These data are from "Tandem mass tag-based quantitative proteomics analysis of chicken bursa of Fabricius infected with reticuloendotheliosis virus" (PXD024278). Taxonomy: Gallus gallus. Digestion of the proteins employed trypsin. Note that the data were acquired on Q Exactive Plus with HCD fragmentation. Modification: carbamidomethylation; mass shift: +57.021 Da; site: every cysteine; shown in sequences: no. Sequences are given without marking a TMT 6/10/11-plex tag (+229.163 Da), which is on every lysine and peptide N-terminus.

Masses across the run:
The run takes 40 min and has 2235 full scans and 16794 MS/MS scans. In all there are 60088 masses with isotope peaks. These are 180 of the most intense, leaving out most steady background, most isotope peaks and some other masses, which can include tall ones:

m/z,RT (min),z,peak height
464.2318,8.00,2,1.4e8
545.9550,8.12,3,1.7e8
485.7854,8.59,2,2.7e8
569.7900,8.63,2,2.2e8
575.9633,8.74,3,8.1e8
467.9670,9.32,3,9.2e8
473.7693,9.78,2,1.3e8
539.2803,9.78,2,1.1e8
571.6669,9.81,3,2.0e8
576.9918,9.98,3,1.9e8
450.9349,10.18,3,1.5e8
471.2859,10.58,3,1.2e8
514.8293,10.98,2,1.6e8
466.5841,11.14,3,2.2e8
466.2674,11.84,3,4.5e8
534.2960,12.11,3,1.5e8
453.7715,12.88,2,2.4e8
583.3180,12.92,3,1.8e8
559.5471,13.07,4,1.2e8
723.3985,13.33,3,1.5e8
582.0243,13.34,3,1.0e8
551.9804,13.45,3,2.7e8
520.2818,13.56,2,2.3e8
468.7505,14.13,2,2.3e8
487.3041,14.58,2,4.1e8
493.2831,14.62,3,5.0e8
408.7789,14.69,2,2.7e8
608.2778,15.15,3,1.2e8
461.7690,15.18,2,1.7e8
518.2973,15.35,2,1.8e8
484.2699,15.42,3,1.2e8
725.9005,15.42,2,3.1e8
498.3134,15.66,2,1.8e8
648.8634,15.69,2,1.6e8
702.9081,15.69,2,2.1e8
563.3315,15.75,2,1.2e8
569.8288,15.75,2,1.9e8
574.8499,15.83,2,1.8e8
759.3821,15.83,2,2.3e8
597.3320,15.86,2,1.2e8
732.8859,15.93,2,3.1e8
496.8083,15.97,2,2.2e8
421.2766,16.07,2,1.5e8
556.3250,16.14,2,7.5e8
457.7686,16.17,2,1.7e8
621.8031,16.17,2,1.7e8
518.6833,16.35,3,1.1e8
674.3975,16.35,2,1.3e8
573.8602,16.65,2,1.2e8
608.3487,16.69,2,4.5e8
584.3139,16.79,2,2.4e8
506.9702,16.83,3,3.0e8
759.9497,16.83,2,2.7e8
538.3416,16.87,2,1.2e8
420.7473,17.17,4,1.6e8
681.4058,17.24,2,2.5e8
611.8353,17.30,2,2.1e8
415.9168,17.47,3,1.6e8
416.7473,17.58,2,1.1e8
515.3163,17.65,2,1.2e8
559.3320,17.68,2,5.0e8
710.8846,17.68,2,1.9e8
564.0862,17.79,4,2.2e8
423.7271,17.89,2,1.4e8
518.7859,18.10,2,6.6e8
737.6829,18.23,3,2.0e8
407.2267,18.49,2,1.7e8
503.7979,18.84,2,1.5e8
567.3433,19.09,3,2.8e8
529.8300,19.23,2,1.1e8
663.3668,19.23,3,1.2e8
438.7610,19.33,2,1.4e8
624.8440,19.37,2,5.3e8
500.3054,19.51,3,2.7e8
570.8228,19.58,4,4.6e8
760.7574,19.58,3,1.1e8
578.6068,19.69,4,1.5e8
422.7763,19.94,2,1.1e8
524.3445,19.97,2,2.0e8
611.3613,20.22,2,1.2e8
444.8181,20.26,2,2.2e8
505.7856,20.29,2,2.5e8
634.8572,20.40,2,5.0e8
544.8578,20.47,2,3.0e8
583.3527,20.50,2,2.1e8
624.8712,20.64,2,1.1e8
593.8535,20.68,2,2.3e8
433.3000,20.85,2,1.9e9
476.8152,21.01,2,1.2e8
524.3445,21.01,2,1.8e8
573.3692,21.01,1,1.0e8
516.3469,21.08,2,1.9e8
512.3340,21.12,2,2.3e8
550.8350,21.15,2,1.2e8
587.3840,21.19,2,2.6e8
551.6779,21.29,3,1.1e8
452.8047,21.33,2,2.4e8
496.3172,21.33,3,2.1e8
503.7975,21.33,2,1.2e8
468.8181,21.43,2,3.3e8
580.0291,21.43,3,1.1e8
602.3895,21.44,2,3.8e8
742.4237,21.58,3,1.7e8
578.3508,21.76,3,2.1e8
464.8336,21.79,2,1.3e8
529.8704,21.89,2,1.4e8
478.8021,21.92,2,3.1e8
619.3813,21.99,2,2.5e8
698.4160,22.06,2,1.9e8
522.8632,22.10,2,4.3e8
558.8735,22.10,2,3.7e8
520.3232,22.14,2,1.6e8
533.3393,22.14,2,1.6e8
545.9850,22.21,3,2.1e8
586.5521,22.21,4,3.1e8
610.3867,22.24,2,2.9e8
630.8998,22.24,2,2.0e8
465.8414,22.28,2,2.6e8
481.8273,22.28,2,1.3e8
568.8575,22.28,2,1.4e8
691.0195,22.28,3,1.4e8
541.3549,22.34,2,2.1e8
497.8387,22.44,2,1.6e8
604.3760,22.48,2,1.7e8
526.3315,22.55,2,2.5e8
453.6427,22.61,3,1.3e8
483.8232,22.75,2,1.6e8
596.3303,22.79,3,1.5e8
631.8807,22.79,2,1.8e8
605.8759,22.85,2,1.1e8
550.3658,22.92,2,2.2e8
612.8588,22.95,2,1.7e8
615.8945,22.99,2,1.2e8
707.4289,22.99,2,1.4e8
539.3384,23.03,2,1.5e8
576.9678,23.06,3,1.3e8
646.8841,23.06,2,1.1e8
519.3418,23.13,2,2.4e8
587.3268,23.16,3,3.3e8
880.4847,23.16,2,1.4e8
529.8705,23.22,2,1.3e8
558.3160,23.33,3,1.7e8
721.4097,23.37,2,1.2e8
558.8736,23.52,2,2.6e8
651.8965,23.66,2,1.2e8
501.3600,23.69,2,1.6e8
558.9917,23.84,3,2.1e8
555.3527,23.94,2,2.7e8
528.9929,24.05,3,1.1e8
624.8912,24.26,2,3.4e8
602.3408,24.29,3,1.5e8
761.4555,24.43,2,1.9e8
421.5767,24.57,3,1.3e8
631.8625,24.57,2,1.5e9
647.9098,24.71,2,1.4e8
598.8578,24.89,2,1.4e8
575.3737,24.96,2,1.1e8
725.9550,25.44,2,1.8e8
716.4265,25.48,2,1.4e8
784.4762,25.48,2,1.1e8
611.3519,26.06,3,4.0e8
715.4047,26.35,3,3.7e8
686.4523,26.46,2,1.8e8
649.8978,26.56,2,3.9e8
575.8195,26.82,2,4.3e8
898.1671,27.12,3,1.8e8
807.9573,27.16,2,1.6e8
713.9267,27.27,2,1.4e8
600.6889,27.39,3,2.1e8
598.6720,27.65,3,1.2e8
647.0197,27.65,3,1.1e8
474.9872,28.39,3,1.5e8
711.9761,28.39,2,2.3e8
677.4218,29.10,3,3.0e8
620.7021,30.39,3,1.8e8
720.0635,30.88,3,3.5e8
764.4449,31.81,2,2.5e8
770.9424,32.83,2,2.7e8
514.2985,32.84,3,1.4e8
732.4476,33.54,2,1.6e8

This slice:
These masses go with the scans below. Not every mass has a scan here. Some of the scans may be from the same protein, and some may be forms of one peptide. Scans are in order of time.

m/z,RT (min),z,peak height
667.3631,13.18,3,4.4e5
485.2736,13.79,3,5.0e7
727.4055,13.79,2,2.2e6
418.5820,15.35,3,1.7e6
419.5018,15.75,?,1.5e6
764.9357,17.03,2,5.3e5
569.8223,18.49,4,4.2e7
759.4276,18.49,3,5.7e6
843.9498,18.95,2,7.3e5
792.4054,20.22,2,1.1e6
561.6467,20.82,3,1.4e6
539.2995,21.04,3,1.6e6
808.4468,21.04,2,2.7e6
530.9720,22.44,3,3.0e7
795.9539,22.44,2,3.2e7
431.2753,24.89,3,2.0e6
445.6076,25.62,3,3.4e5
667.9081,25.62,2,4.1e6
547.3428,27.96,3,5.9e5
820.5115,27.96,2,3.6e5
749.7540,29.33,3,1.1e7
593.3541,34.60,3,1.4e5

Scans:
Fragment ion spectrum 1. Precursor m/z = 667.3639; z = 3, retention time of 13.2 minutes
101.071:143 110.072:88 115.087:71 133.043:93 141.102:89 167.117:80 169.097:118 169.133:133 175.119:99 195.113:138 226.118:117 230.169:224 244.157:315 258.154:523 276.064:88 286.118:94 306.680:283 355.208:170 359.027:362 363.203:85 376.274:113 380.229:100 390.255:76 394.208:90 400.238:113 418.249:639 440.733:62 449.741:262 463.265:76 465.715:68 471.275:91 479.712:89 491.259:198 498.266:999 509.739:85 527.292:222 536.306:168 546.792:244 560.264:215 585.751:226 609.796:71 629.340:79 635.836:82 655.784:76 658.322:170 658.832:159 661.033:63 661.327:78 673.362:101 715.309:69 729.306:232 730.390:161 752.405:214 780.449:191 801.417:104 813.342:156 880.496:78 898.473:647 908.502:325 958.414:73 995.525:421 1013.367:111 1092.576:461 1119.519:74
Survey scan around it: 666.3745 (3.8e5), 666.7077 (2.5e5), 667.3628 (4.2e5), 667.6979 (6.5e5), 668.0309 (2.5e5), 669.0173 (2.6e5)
Best candidate: STPPPAQPPPATGQTPAR
Confidence: almost certain, 99%
Protein: AT-rich interactive domain-containing protein 3 (ARID3A, A0A8V1AC20)
Ion assignments:
101.071 imm Q
141.102 PA-CO internal
167.117 PP-CO internal
169.097 PA internal
175.119 y1
195.113 PP internal
226.118 QP internal
230.169 intact tag
363.203 PPPA internal
390.255 a2
394.208 PPAQ internal
400.238 b2-H2O
418.249 b2
440.733 y9-H2O²⁺
449.741 y9²⁺
491.259 PPPAQ internal
498.266 y10²⁺
546.792 y11²⁺
629.340 y6
730.390 y7
780.449 b6
801.417 y8
898.473 y9
908.502 b7
995.525 y10
1092.576 y11

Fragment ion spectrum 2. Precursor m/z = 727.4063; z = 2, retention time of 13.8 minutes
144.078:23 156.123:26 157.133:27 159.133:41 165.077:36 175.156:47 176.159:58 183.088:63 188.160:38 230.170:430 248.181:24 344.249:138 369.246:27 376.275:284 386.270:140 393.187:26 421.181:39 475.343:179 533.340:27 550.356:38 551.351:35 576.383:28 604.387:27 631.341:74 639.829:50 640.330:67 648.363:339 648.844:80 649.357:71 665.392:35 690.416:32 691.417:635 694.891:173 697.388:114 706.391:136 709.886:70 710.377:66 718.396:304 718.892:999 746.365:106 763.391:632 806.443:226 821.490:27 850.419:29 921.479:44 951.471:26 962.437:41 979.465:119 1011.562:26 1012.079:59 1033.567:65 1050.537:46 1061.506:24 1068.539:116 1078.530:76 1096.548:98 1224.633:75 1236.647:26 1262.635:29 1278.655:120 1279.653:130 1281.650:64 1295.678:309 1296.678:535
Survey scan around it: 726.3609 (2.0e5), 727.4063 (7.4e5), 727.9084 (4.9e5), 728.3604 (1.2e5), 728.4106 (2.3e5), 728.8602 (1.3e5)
Best candidate: RFDDSEVK
Confidence: almost certain, 99%
Protein: Stress-70 protein, mitochondrial (HSPA9, Q5ZM98)
Ion assignments:
230.170 intact tag
376.275 y1
386.270 b1
475.343 y2
533.340 b2
604.387 y3
631.341 b3-NH3
648.363 b3
691.417 y4
718.396 parent-H2O²⁺
718.892 parent-NH3²⁺
746.365 b4-NH3
763.391 b4
806.443 y5
850.419 b5
921.479 y6
951.471 a6
962.437 b6-NH3
979.465 b6
1050.537 y7-H2O
1061.506 b7-NH3
1068.539 y7
1078.530 b7

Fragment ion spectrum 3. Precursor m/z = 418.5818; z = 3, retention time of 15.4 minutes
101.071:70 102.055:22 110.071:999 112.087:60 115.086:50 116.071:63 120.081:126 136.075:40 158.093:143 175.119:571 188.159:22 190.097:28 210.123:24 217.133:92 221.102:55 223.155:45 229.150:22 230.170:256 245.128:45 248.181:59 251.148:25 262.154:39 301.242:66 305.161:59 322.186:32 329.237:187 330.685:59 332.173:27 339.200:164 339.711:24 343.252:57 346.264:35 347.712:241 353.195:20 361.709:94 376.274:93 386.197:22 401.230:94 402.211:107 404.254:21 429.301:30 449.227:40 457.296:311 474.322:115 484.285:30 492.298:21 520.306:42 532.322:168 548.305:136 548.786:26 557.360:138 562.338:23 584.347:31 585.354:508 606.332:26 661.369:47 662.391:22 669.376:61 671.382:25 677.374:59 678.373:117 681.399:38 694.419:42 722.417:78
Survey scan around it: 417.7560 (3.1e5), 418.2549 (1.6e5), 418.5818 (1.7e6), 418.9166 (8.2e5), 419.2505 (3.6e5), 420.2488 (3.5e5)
Best candidate: VQQHIPFR
Confidence: almost certain, 99%
Protein: Kinesin family member 20B (KIF20B, A0A8V0Z6D7)
Ion assignments:
101.071 imm Q
110.071 imm H
112.087 imm R-NH3
120.081 imm F
158.093 y1-NH3
175.119 y1
210.123 y3²⁺
217.133 PF-CO internal
223.155 HI-CO internal
230.170 intact tag
245.128 PF internal
251.148 HI internal
301.242 a1
305.161 y2-NH3
322.186 y2
329.237 b1
353.195 b4-NH3²⁺
361.709 b4²⁺
401.230 y3-H2O
402.211 y3-NH3
429.301 a2
457.296 b2
532.322 y4
557.360 a3
585.354 b3
669.376 y5
694.419 a4
722.417 b4

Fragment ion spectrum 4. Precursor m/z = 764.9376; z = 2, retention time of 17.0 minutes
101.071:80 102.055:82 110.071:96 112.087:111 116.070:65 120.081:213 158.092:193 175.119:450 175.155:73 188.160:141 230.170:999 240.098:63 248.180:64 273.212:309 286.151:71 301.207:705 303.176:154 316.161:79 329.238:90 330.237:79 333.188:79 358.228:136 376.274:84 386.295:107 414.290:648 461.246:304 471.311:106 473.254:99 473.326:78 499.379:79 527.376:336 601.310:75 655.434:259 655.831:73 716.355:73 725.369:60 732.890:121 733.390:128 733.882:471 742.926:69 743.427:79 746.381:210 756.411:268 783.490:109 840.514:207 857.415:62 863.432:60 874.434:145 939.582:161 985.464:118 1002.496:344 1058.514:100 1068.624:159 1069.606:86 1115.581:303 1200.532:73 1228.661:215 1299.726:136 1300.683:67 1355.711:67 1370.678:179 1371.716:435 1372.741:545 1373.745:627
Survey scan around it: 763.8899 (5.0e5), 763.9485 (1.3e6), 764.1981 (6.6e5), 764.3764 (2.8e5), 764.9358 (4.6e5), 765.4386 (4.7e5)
Best candidate: ALIQQGVEQGTR
Confidence: almost certain, 99%
Protein: Apolipoprotein B (APOB, A0A8V0XV56)
Ion assignments:
101.071 imm Q
102.055 imm E
112.087 imm R-NH3
158.092 y1-NH3
175.119 y1
230.170 intact tag
273.212 a1
301.207 b1
316.161 y3-NH3
333.188 y3
386.295 a2
414.290 b2
461.246 y4
499.379 a3
527.376 b3
655.434 b4
746.381 y7
783.490 b5
840.514 b6
857.415 y8-NH3
874.434 y8
939.582 b7
985.464 y9-NH3
1002.496 y9
1068.624 b8
1115.581 y10
1228.661 y11

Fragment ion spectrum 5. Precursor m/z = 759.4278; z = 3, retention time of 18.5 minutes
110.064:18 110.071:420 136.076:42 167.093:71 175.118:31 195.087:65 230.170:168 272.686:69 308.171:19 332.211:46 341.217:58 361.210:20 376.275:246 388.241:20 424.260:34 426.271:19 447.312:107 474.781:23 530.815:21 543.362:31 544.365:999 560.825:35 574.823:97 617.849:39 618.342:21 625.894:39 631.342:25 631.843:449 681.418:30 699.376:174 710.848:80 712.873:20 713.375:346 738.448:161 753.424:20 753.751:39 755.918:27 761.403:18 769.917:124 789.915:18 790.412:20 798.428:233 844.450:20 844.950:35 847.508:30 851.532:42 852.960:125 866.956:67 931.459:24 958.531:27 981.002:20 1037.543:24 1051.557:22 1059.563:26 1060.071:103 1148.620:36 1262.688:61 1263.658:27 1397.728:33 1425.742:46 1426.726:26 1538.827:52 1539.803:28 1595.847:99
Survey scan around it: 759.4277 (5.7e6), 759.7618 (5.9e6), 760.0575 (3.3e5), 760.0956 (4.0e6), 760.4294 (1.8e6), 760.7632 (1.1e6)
Best candidate: MKETAENYLGHPAK
Confidence: almost certain, 99%
Protein: Stress-70 protein, mitochondrial (HSPA9, Q5ZM98)
Ion assignments:
110.071 imm H
136.076 imm Y
167.093 GH-CO internal
195.087 GH internal
230.170 intact tag
272.686 y3²⁺
308.171 LGH internal
341.217 y4²⁺
361.210 b1
376.275 y1
424.260 b3²⁺
426.271 y6²⁺
447.312 y2
474.781 b4²⁺
544.365 y3
574.823 b6²⁺
631.843 b7²⁺
681.418 y4
713.375 b8²⁺
738.448 y5
753.424 parent-H2O³⁺
753.751 parent-NH3³⁺
761.403 b9-NH3²⁺
769.917 b9²⁺
789.915 b10-NH3²⁺
790.412 b10-NH3²⁺ iso1
798.428 b10²⁺
847.508 b3
851.532 y6
866.956 b11²⁺
958.531 y13²⁺
1262.688 b7
1425.742 b8
1538.827 b9
1595.847 b10

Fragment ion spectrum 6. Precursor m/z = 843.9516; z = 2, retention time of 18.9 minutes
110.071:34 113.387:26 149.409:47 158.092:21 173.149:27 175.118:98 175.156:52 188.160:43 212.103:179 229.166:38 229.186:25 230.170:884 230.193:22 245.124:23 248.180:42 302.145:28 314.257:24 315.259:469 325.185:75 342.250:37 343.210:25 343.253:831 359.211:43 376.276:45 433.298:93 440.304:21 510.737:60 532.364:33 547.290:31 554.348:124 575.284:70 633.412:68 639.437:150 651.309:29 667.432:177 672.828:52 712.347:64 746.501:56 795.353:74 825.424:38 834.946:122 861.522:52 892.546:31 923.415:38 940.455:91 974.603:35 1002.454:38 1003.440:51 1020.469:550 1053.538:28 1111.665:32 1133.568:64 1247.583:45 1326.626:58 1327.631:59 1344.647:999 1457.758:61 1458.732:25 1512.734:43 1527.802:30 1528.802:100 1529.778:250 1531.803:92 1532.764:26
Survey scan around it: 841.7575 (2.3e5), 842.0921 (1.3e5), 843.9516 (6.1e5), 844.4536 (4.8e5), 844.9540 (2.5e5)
Best candidate: LPNLPQGSSSSAGSR
Confidence: almost certain, 99%
Protein: Sarcoglycan delta (SGCD, A0A8V0YKU9)
Ion assignments:
158.092 y1-NH3
175.118 y1
212.103 PN internal
230.170 intact tag
245.124 y2-NH3
302.145 y3-NH3
315.259 a1
325.185 PNL internal
343.253 b1
440.304 b2
510.737 y11²⁺
554.348 b3
639.437 a4
651.309 y7
667.432 b4
672.828 y14²⁺
795.353 y9
834.946 parent-H2O²⁺
892.546 b6
923.415 y10
1002.454 y11-H2O
1003.440 y11-NH3
1020.469 y11
1247.583 y13
1326.626 y14-H2O
1327.631 y14-NH3
1344.647 y14

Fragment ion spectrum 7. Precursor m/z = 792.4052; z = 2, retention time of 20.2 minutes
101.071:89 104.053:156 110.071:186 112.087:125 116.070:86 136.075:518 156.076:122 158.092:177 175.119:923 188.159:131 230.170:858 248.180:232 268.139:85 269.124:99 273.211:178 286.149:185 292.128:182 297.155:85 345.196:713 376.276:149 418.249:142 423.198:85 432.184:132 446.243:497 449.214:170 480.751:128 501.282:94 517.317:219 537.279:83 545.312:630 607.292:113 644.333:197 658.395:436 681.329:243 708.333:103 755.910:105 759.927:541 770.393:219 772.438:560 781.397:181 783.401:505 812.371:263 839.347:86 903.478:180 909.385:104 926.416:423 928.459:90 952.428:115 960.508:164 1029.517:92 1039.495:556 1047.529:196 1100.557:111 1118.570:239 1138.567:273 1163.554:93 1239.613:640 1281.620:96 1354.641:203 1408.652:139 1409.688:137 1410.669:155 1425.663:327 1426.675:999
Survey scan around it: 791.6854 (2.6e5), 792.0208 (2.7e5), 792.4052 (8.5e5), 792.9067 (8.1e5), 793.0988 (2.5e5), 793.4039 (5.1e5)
Best candidate: DTVLNMGSAYQR
Confidence: almost certain, 99%
Protein: Ubiquinone biosynthesis O-methyltransferase, mitochondrial (COQ3, A0A8V0XNX8)
Ion assignments:
101.071 imm Q
104.053 imm M
112.087 imm R-NH3
136.075 imm Y
158.092 y1-NH3
175.119 y1
230.170 intact tag
286.149 y2-NH3
292.128 YQ internal
345.196 b1
418.249 a2
446.243 b2
449.214 y3-NH3
517.317 a3
537.279 y4
545.312 b3
658.395 b4
681.329 y6
772.438 b5
783.401 parent-H2O²⁺
812.371 y7
903.478 b6
909.385 y8-NH3
926.416 y8
960.508 b7
1029.517 b8-H2O
1039.495 y9
1047.529 b8
1100.557 b9-H2O
1118.570 b9
1138.567 y10
1239.613 y11
1281.620 b10
1409.688 b11

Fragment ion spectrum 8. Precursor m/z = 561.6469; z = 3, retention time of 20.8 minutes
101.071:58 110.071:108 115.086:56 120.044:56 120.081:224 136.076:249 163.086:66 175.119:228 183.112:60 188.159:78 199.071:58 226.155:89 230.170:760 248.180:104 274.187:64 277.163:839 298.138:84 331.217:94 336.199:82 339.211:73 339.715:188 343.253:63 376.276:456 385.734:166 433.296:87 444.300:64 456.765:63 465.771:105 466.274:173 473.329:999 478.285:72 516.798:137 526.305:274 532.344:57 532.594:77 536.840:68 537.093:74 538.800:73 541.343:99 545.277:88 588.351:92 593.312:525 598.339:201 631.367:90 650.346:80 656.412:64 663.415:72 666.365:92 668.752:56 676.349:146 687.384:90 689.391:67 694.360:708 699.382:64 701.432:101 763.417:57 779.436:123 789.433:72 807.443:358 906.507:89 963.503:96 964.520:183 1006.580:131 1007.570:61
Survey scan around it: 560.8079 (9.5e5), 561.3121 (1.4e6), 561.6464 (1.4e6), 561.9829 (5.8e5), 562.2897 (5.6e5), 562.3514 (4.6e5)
Best candidate: none found

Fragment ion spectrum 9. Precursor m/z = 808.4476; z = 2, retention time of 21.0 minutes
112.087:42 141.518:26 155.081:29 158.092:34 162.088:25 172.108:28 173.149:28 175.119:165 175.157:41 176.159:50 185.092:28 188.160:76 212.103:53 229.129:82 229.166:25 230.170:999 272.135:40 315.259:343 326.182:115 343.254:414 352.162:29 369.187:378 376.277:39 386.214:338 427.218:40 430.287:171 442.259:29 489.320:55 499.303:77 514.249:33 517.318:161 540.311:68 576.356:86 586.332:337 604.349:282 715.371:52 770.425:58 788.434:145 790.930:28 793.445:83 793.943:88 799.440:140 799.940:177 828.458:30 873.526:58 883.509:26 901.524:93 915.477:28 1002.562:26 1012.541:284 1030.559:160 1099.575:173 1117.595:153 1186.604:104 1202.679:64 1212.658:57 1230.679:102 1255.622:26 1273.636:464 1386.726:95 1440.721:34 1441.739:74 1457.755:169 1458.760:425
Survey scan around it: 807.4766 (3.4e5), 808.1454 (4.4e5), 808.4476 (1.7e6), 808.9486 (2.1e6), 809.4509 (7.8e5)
Best candidate: ISSSPSIESLPGGR
Confidence: almost certain, 99%
Protein: TBC1 domain family member 5 (TBC1D5, A0A8V0X5W4)
Ion assignments:
112.087 imm R-NH3
155.081 PG internal
158.092 y1-NH3
175.119 y1
185.092 SP internal
212.103 PGG internal
230.170 intact tag
272.135 y3-NH3
315.259 a1
343.254 b1
369.187 y4-NH3
386.214 y4
427.218 PSIE internal
430.287 b2
489.320 a3
499.303 y5
514.249 PSIES internal
517.318 b3
576.356 a4
586.332 y6
604.349 b4
715.371 y7
770.425 b6-H2O
788.434 b6
799.440 parent-H2O²⁺
799.940 parent-NH3²⁺
828.458 y8
873.526 a7
883.509 b7-H2O
901.524 b7
915.477 y9
1002.562 a8
1012.541 y10
1030.559 b8
1099.575 y11
1117.595 b9
1186.604 y12
1202.679 a10
1212.658 b10-H2O
1230.679 b10
1255.622 y13-H2O
1273.636 y13

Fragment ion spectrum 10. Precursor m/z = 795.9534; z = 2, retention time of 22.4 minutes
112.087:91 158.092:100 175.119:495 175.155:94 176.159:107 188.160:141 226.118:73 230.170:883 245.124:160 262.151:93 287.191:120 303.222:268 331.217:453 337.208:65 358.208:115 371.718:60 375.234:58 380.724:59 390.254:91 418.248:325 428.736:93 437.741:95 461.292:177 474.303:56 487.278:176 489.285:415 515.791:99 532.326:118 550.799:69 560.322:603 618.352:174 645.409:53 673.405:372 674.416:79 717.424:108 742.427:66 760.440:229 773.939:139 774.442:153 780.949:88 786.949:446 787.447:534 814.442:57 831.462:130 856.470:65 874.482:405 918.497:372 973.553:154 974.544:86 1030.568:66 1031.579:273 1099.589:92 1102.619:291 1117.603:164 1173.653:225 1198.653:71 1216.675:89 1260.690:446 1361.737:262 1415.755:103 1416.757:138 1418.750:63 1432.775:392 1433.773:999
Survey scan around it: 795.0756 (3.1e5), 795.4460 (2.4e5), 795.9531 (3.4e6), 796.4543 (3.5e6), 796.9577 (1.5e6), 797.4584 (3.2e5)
Best candidate: TSAALSNVGSVISR
Confidence: almost certain, 99%
Protein: Tumor protein D52 like 2 (TPD52L2, A0A8V0ZVB1)
Ion assignments:
112.087 imm R-NH3
158.092 y1-NH3
175.119 y1
230.170 intact tag
245.124 y2-NH3
262.151 y2
303.222 a1
331.217 b1
358.208 y3-NH3
375.234 y3
390.254 a2
418.248 b2
461.292 a3
474.303 y4
489.285 b3
532.326 a4
560.322 b4
618.352 y6
645.409 a5
673.405 b5
717.424 y7
742.427 b6-H2O
760.440 b6
786.949 parent-H2O²⁺
787.447 parent-NH3²⁺
814.442 y8-NH3
831.462 y8
856.470 b7-H2O
874.482 b7
918.497 y9
973.553 b8
1030.568 b9
1031.579 y10
1099.589 b10-H2O
1102.619 y11
1117.603 b10
1173.653 y12
1198.653 b11-H2O
1216.675 b11
1260.690 y13

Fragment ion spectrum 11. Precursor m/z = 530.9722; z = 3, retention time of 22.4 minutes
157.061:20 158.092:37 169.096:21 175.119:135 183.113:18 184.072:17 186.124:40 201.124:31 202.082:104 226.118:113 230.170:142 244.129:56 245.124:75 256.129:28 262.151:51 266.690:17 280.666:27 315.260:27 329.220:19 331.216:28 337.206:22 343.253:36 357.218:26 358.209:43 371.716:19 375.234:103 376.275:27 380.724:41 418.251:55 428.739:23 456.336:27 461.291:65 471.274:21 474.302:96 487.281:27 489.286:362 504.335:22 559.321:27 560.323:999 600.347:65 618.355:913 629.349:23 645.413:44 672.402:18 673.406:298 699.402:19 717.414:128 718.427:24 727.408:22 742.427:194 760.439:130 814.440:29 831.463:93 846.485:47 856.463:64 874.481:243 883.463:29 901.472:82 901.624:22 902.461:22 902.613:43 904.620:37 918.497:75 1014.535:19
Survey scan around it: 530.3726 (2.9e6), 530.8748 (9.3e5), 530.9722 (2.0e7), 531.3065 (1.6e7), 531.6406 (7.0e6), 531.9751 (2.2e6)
The same neutral mass as scan 10, in a different charge state and at about the same time. Recurring here: scan 10's b7, y1, y2, y3, y4, y6, y8 and y9.
Best candidate: TSAALSNVGSVISR
Confidence: almost certain, 99%
Protein: Tumor protein D52 like 2 (TPD52L2, A0A8V0ZVB1)
Ion assignments:
158.092 y1-NH3
175.119 y1
183.113 LS-H2O internal
184.072 SN-H2O internal
201.124 LS internal
202.082 SN internal
226.118 VGS-H2O internal
230.170 intact tag
244.129 VGS internal
245.124 y2-NH3
262.151 y2
331.216 b1
358.209 y3-NH3
375.234 y3
418.251 b2
461.291 a3
471.274 b3-H2O
474.302 y4
489.286 b3
560.323 b4
600.347 y6-H2O
618.355 y6
645.413 a5
673.406 b5
742.427 b6-H2O
760.439 b6
814.440 y8-NH3
831.463 y8
846.485 a7
856.463 b7-H2O
874.481 b7
901.472 y9-NH3
918.497 y9

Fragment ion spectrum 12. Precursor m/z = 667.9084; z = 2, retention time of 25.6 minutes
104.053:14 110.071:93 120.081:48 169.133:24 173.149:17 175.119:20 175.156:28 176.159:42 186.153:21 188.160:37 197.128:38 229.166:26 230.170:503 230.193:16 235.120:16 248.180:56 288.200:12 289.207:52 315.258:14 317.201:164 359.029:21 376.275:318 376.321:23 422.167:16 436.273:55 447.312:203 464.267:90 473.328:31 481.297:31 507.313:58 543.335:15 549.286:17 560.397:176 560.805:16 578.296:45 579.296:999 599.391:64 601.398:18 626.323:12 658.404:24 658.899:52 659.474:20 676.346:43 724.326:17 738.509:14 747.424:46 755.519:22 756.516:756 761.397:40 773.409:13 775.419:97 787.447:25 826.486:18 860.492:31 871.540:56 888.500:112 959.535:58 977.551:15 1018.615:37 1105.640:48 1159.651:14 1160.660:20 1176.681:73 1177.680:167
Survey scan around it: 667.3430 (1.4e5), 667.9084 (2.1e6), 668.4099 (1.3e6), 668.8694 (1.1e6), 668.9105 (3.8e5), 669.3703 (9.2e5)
Best candidate: SFDPVLAK
Confidence: almost certain, 99%
Protein: Ubiquinone biosynthesis O-methyltransferase, mitochondrial (COQ3, A0A8V0XNX8)
Ion assignments:
120.081 imm F
169.133 PV-CO internal
197.128 PV internal
230.170 intact tag
289.207 a1
317.201 b1
376.275 y1
436.273 y6²⁺
447.312 y2
464.267 b2
560.397 y3
579.296 b3
658.899 parent-H2O²⁺
659.474 y4
676.346 b4
747.424 a5
756.516 y5
775.419 b5
871.540 y6
888.500 b6
959.535 b7
1018.615 y7

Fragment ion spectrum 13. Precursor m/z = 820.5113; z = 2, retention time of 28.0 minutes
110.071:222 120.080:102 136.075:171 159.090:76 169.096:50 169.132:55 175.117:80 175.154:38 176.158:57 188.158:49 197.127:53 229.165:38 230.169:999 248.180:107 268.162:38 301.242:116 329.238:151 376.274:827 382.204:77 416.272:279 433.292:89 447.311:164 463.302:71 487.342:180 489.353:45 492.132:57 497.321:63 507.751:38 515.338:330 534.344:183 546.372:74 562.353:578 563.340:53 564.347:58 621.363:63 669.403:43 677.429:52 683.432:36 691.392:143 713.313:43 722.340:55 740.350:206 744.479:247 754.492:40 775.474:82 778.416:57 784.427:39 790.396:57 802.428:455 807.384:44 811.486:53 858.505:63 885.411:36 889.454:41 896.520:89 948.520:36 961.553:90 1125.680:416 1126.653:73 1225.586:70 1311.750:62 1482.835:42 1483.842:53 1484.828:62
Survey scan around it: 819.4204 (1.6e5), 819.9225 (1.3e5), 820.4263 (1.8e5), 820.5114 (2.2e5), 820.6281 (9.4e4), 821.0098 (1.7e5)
Best candidate: VSVPGLNPISAK
Confidence: almost certain, 99%
Protein: Apolipoprotein B (APOB, A0A8V0XV56)
Ion assignments:
230.169 intact tag
268.162 PGL internal
301.242 a1
329.238 b1
376.274 y1
382.204 PGLN internal
416.272 b2
447.311 y2
487.342 a3
515.338 b3
534.344 y3
563.340 y9²⁺
744.479 y5
1125.680 y9

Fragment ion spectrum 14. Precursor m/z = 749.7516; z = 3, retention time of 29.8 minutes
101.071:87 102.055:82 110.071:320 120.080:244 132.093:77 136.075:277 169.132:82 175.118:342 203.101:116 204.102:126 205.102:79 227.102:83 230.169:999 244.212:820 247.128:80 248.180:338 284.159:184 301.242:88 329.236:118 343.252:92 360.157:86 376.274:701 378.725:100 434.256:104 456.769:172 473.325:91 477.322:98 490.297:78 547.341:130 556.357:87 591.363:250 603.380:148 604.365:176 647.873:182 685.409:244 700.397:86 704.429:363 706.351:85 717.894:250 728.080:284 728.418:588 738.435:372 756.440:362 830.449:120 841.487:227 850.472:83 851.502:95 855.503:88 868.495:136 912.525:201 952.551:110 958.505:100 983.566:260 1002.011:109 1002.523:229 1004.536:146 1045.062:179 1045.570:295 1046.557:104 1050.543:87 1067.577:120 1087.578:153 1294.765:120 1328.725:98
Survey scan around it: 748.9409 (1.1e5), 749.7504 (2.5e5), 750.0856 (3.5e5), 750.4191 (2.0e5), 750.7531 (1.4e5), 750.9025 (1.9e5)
Best candidate: VLNEAVGALM[+15.9949]YHTITLTR
Confidence: almost certain, 99%
Protein: a variant or close relative of C-terminal binding protein-like (CTBPL, A0A8V0YGR7)
Ion assignments:
102.055 imm E
110.071 imm H
136.075 imm Y
175.118 y1
230.169 intact tag
301.242 a1
329.236 b1
490.297 y4
556.357 b3
603.380 y5
685.409 b4
704.429 y6
728.418 parent-CH4SO³⁺
738.435 b5-H2O
756.440 b5
841.487 y7
855.503 b6
912.525 b7
983.566 b8
1004.536 y8
1087.578 y9-CH4SO
1328.725 y12-CH4SO

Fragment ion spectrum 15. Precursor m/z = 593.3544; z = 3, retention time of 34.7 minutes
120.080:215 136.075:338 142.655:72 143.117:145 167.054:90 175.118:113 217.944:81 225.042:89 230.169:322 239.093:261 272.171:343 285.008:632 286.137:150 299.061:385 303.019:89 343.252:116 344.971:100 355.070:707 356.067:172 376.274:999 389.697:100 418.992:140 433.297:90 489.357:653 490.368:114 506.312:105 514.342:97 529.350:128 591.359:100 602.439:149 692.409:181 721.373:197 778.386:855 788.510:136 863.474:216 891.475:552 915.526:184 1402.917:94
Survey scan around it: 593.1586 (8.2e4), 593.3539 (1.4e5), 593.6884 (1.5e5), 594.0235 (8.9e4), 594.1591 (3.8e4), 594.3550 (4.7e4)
Best candidate: SQFEGIVADLIK
Confidence: almost certain, 99%
Protein: Stress-70 protein, mitochondrial (HSPA9, Q5ZM98)
Ion assignments:
120.080 imm F
230.169 intact tag
286.137 VAD internal
376.274 y1
489.357 y2
529.350 y8²⁺
602.439 y3
721.373 b4
778.386 b5
788.510 y5
863.474 a6
891.475 b6

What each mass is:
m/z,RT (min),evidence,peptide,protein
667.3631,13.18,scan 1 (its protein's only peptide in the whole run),STPPPAQPPPATGQTPAR,ARID3A (rests on one peptide)
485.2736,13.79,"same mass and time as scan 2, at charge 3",RFDDSEVK,HSPA9
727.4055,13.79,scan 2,RFDDSEVK,HSPA9
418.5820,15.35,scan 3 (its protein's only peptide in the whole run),VQQHIPFR,KIF20B (rests on one peptide)
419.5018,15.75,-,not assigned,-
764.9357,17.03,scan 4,ALIQQGVEQGTR,APOB
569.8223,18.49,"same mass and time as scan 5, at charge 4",MKETAENYLGHPAK,HSPA9
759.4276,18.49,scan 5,MKETAENYLGHPAK,HSPA9
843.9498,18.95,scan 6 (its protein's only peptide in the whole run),LPNLPQGSSSSAGSR,SGCD (rests on one peptide)
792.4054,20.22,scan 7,DTVLNMGSAYQR,COQ3
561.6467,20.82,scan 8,not assigned,-
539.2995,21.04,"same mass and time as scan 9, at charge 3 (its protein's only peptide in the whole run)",ISSSPSIESLPGGR,TBC1D5 (rests on one peptide)
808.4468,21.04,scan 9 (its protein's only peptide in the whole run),ISSSPSIESLPGGR,TBC1D5 (rests on one peptide)
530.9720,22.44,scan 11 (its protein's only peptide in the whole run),TSAALSNVGSVISR,TPD52L2 (rests on one peptide)
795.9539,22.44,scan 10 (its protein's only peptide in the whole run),TSAALSNVGSVISR,TPD52L2 (rests on one peptide)
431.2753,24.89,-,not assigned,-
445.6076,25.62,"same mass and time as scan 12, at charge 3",SFDPVLAK,COQ3
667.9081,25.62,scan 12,SFDPVLAK,COQ3
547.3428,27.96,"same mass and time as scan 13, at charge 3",VSVPGLNPISAK,APOB
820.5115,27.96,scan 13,VSVPGLNPISAK,APOB
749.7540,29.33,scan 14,VLNEAVGALM[+15.9949]YHTITLTR,a variant or close relative of CTBPL
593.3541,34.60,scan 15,SQFEGIVADLIK,HSPA9

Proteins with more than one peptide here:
- Scans 2, 5 and 15: 3 peptides of Stress-70 protein, mitochondrial (HSPA9, Q5ZM98). These scans cover residues 129-136, 176-189 and 351-362 of its 675 residues.
- Scans 4 and 13: 2 peptides of Apolipoprotein B (APOB, A0A8V0XV56). These scans cover residues 635-646 and 4587-4598 of its 4631 residues.
- Scans 7 and 12: 2 peptides of Ubiquinone biosynthesis O-methyltransferase, mitochondrial (COQ3, A0A8V0XNX8). These scans cover residues 116-127 and 175-182 of its 347 residues.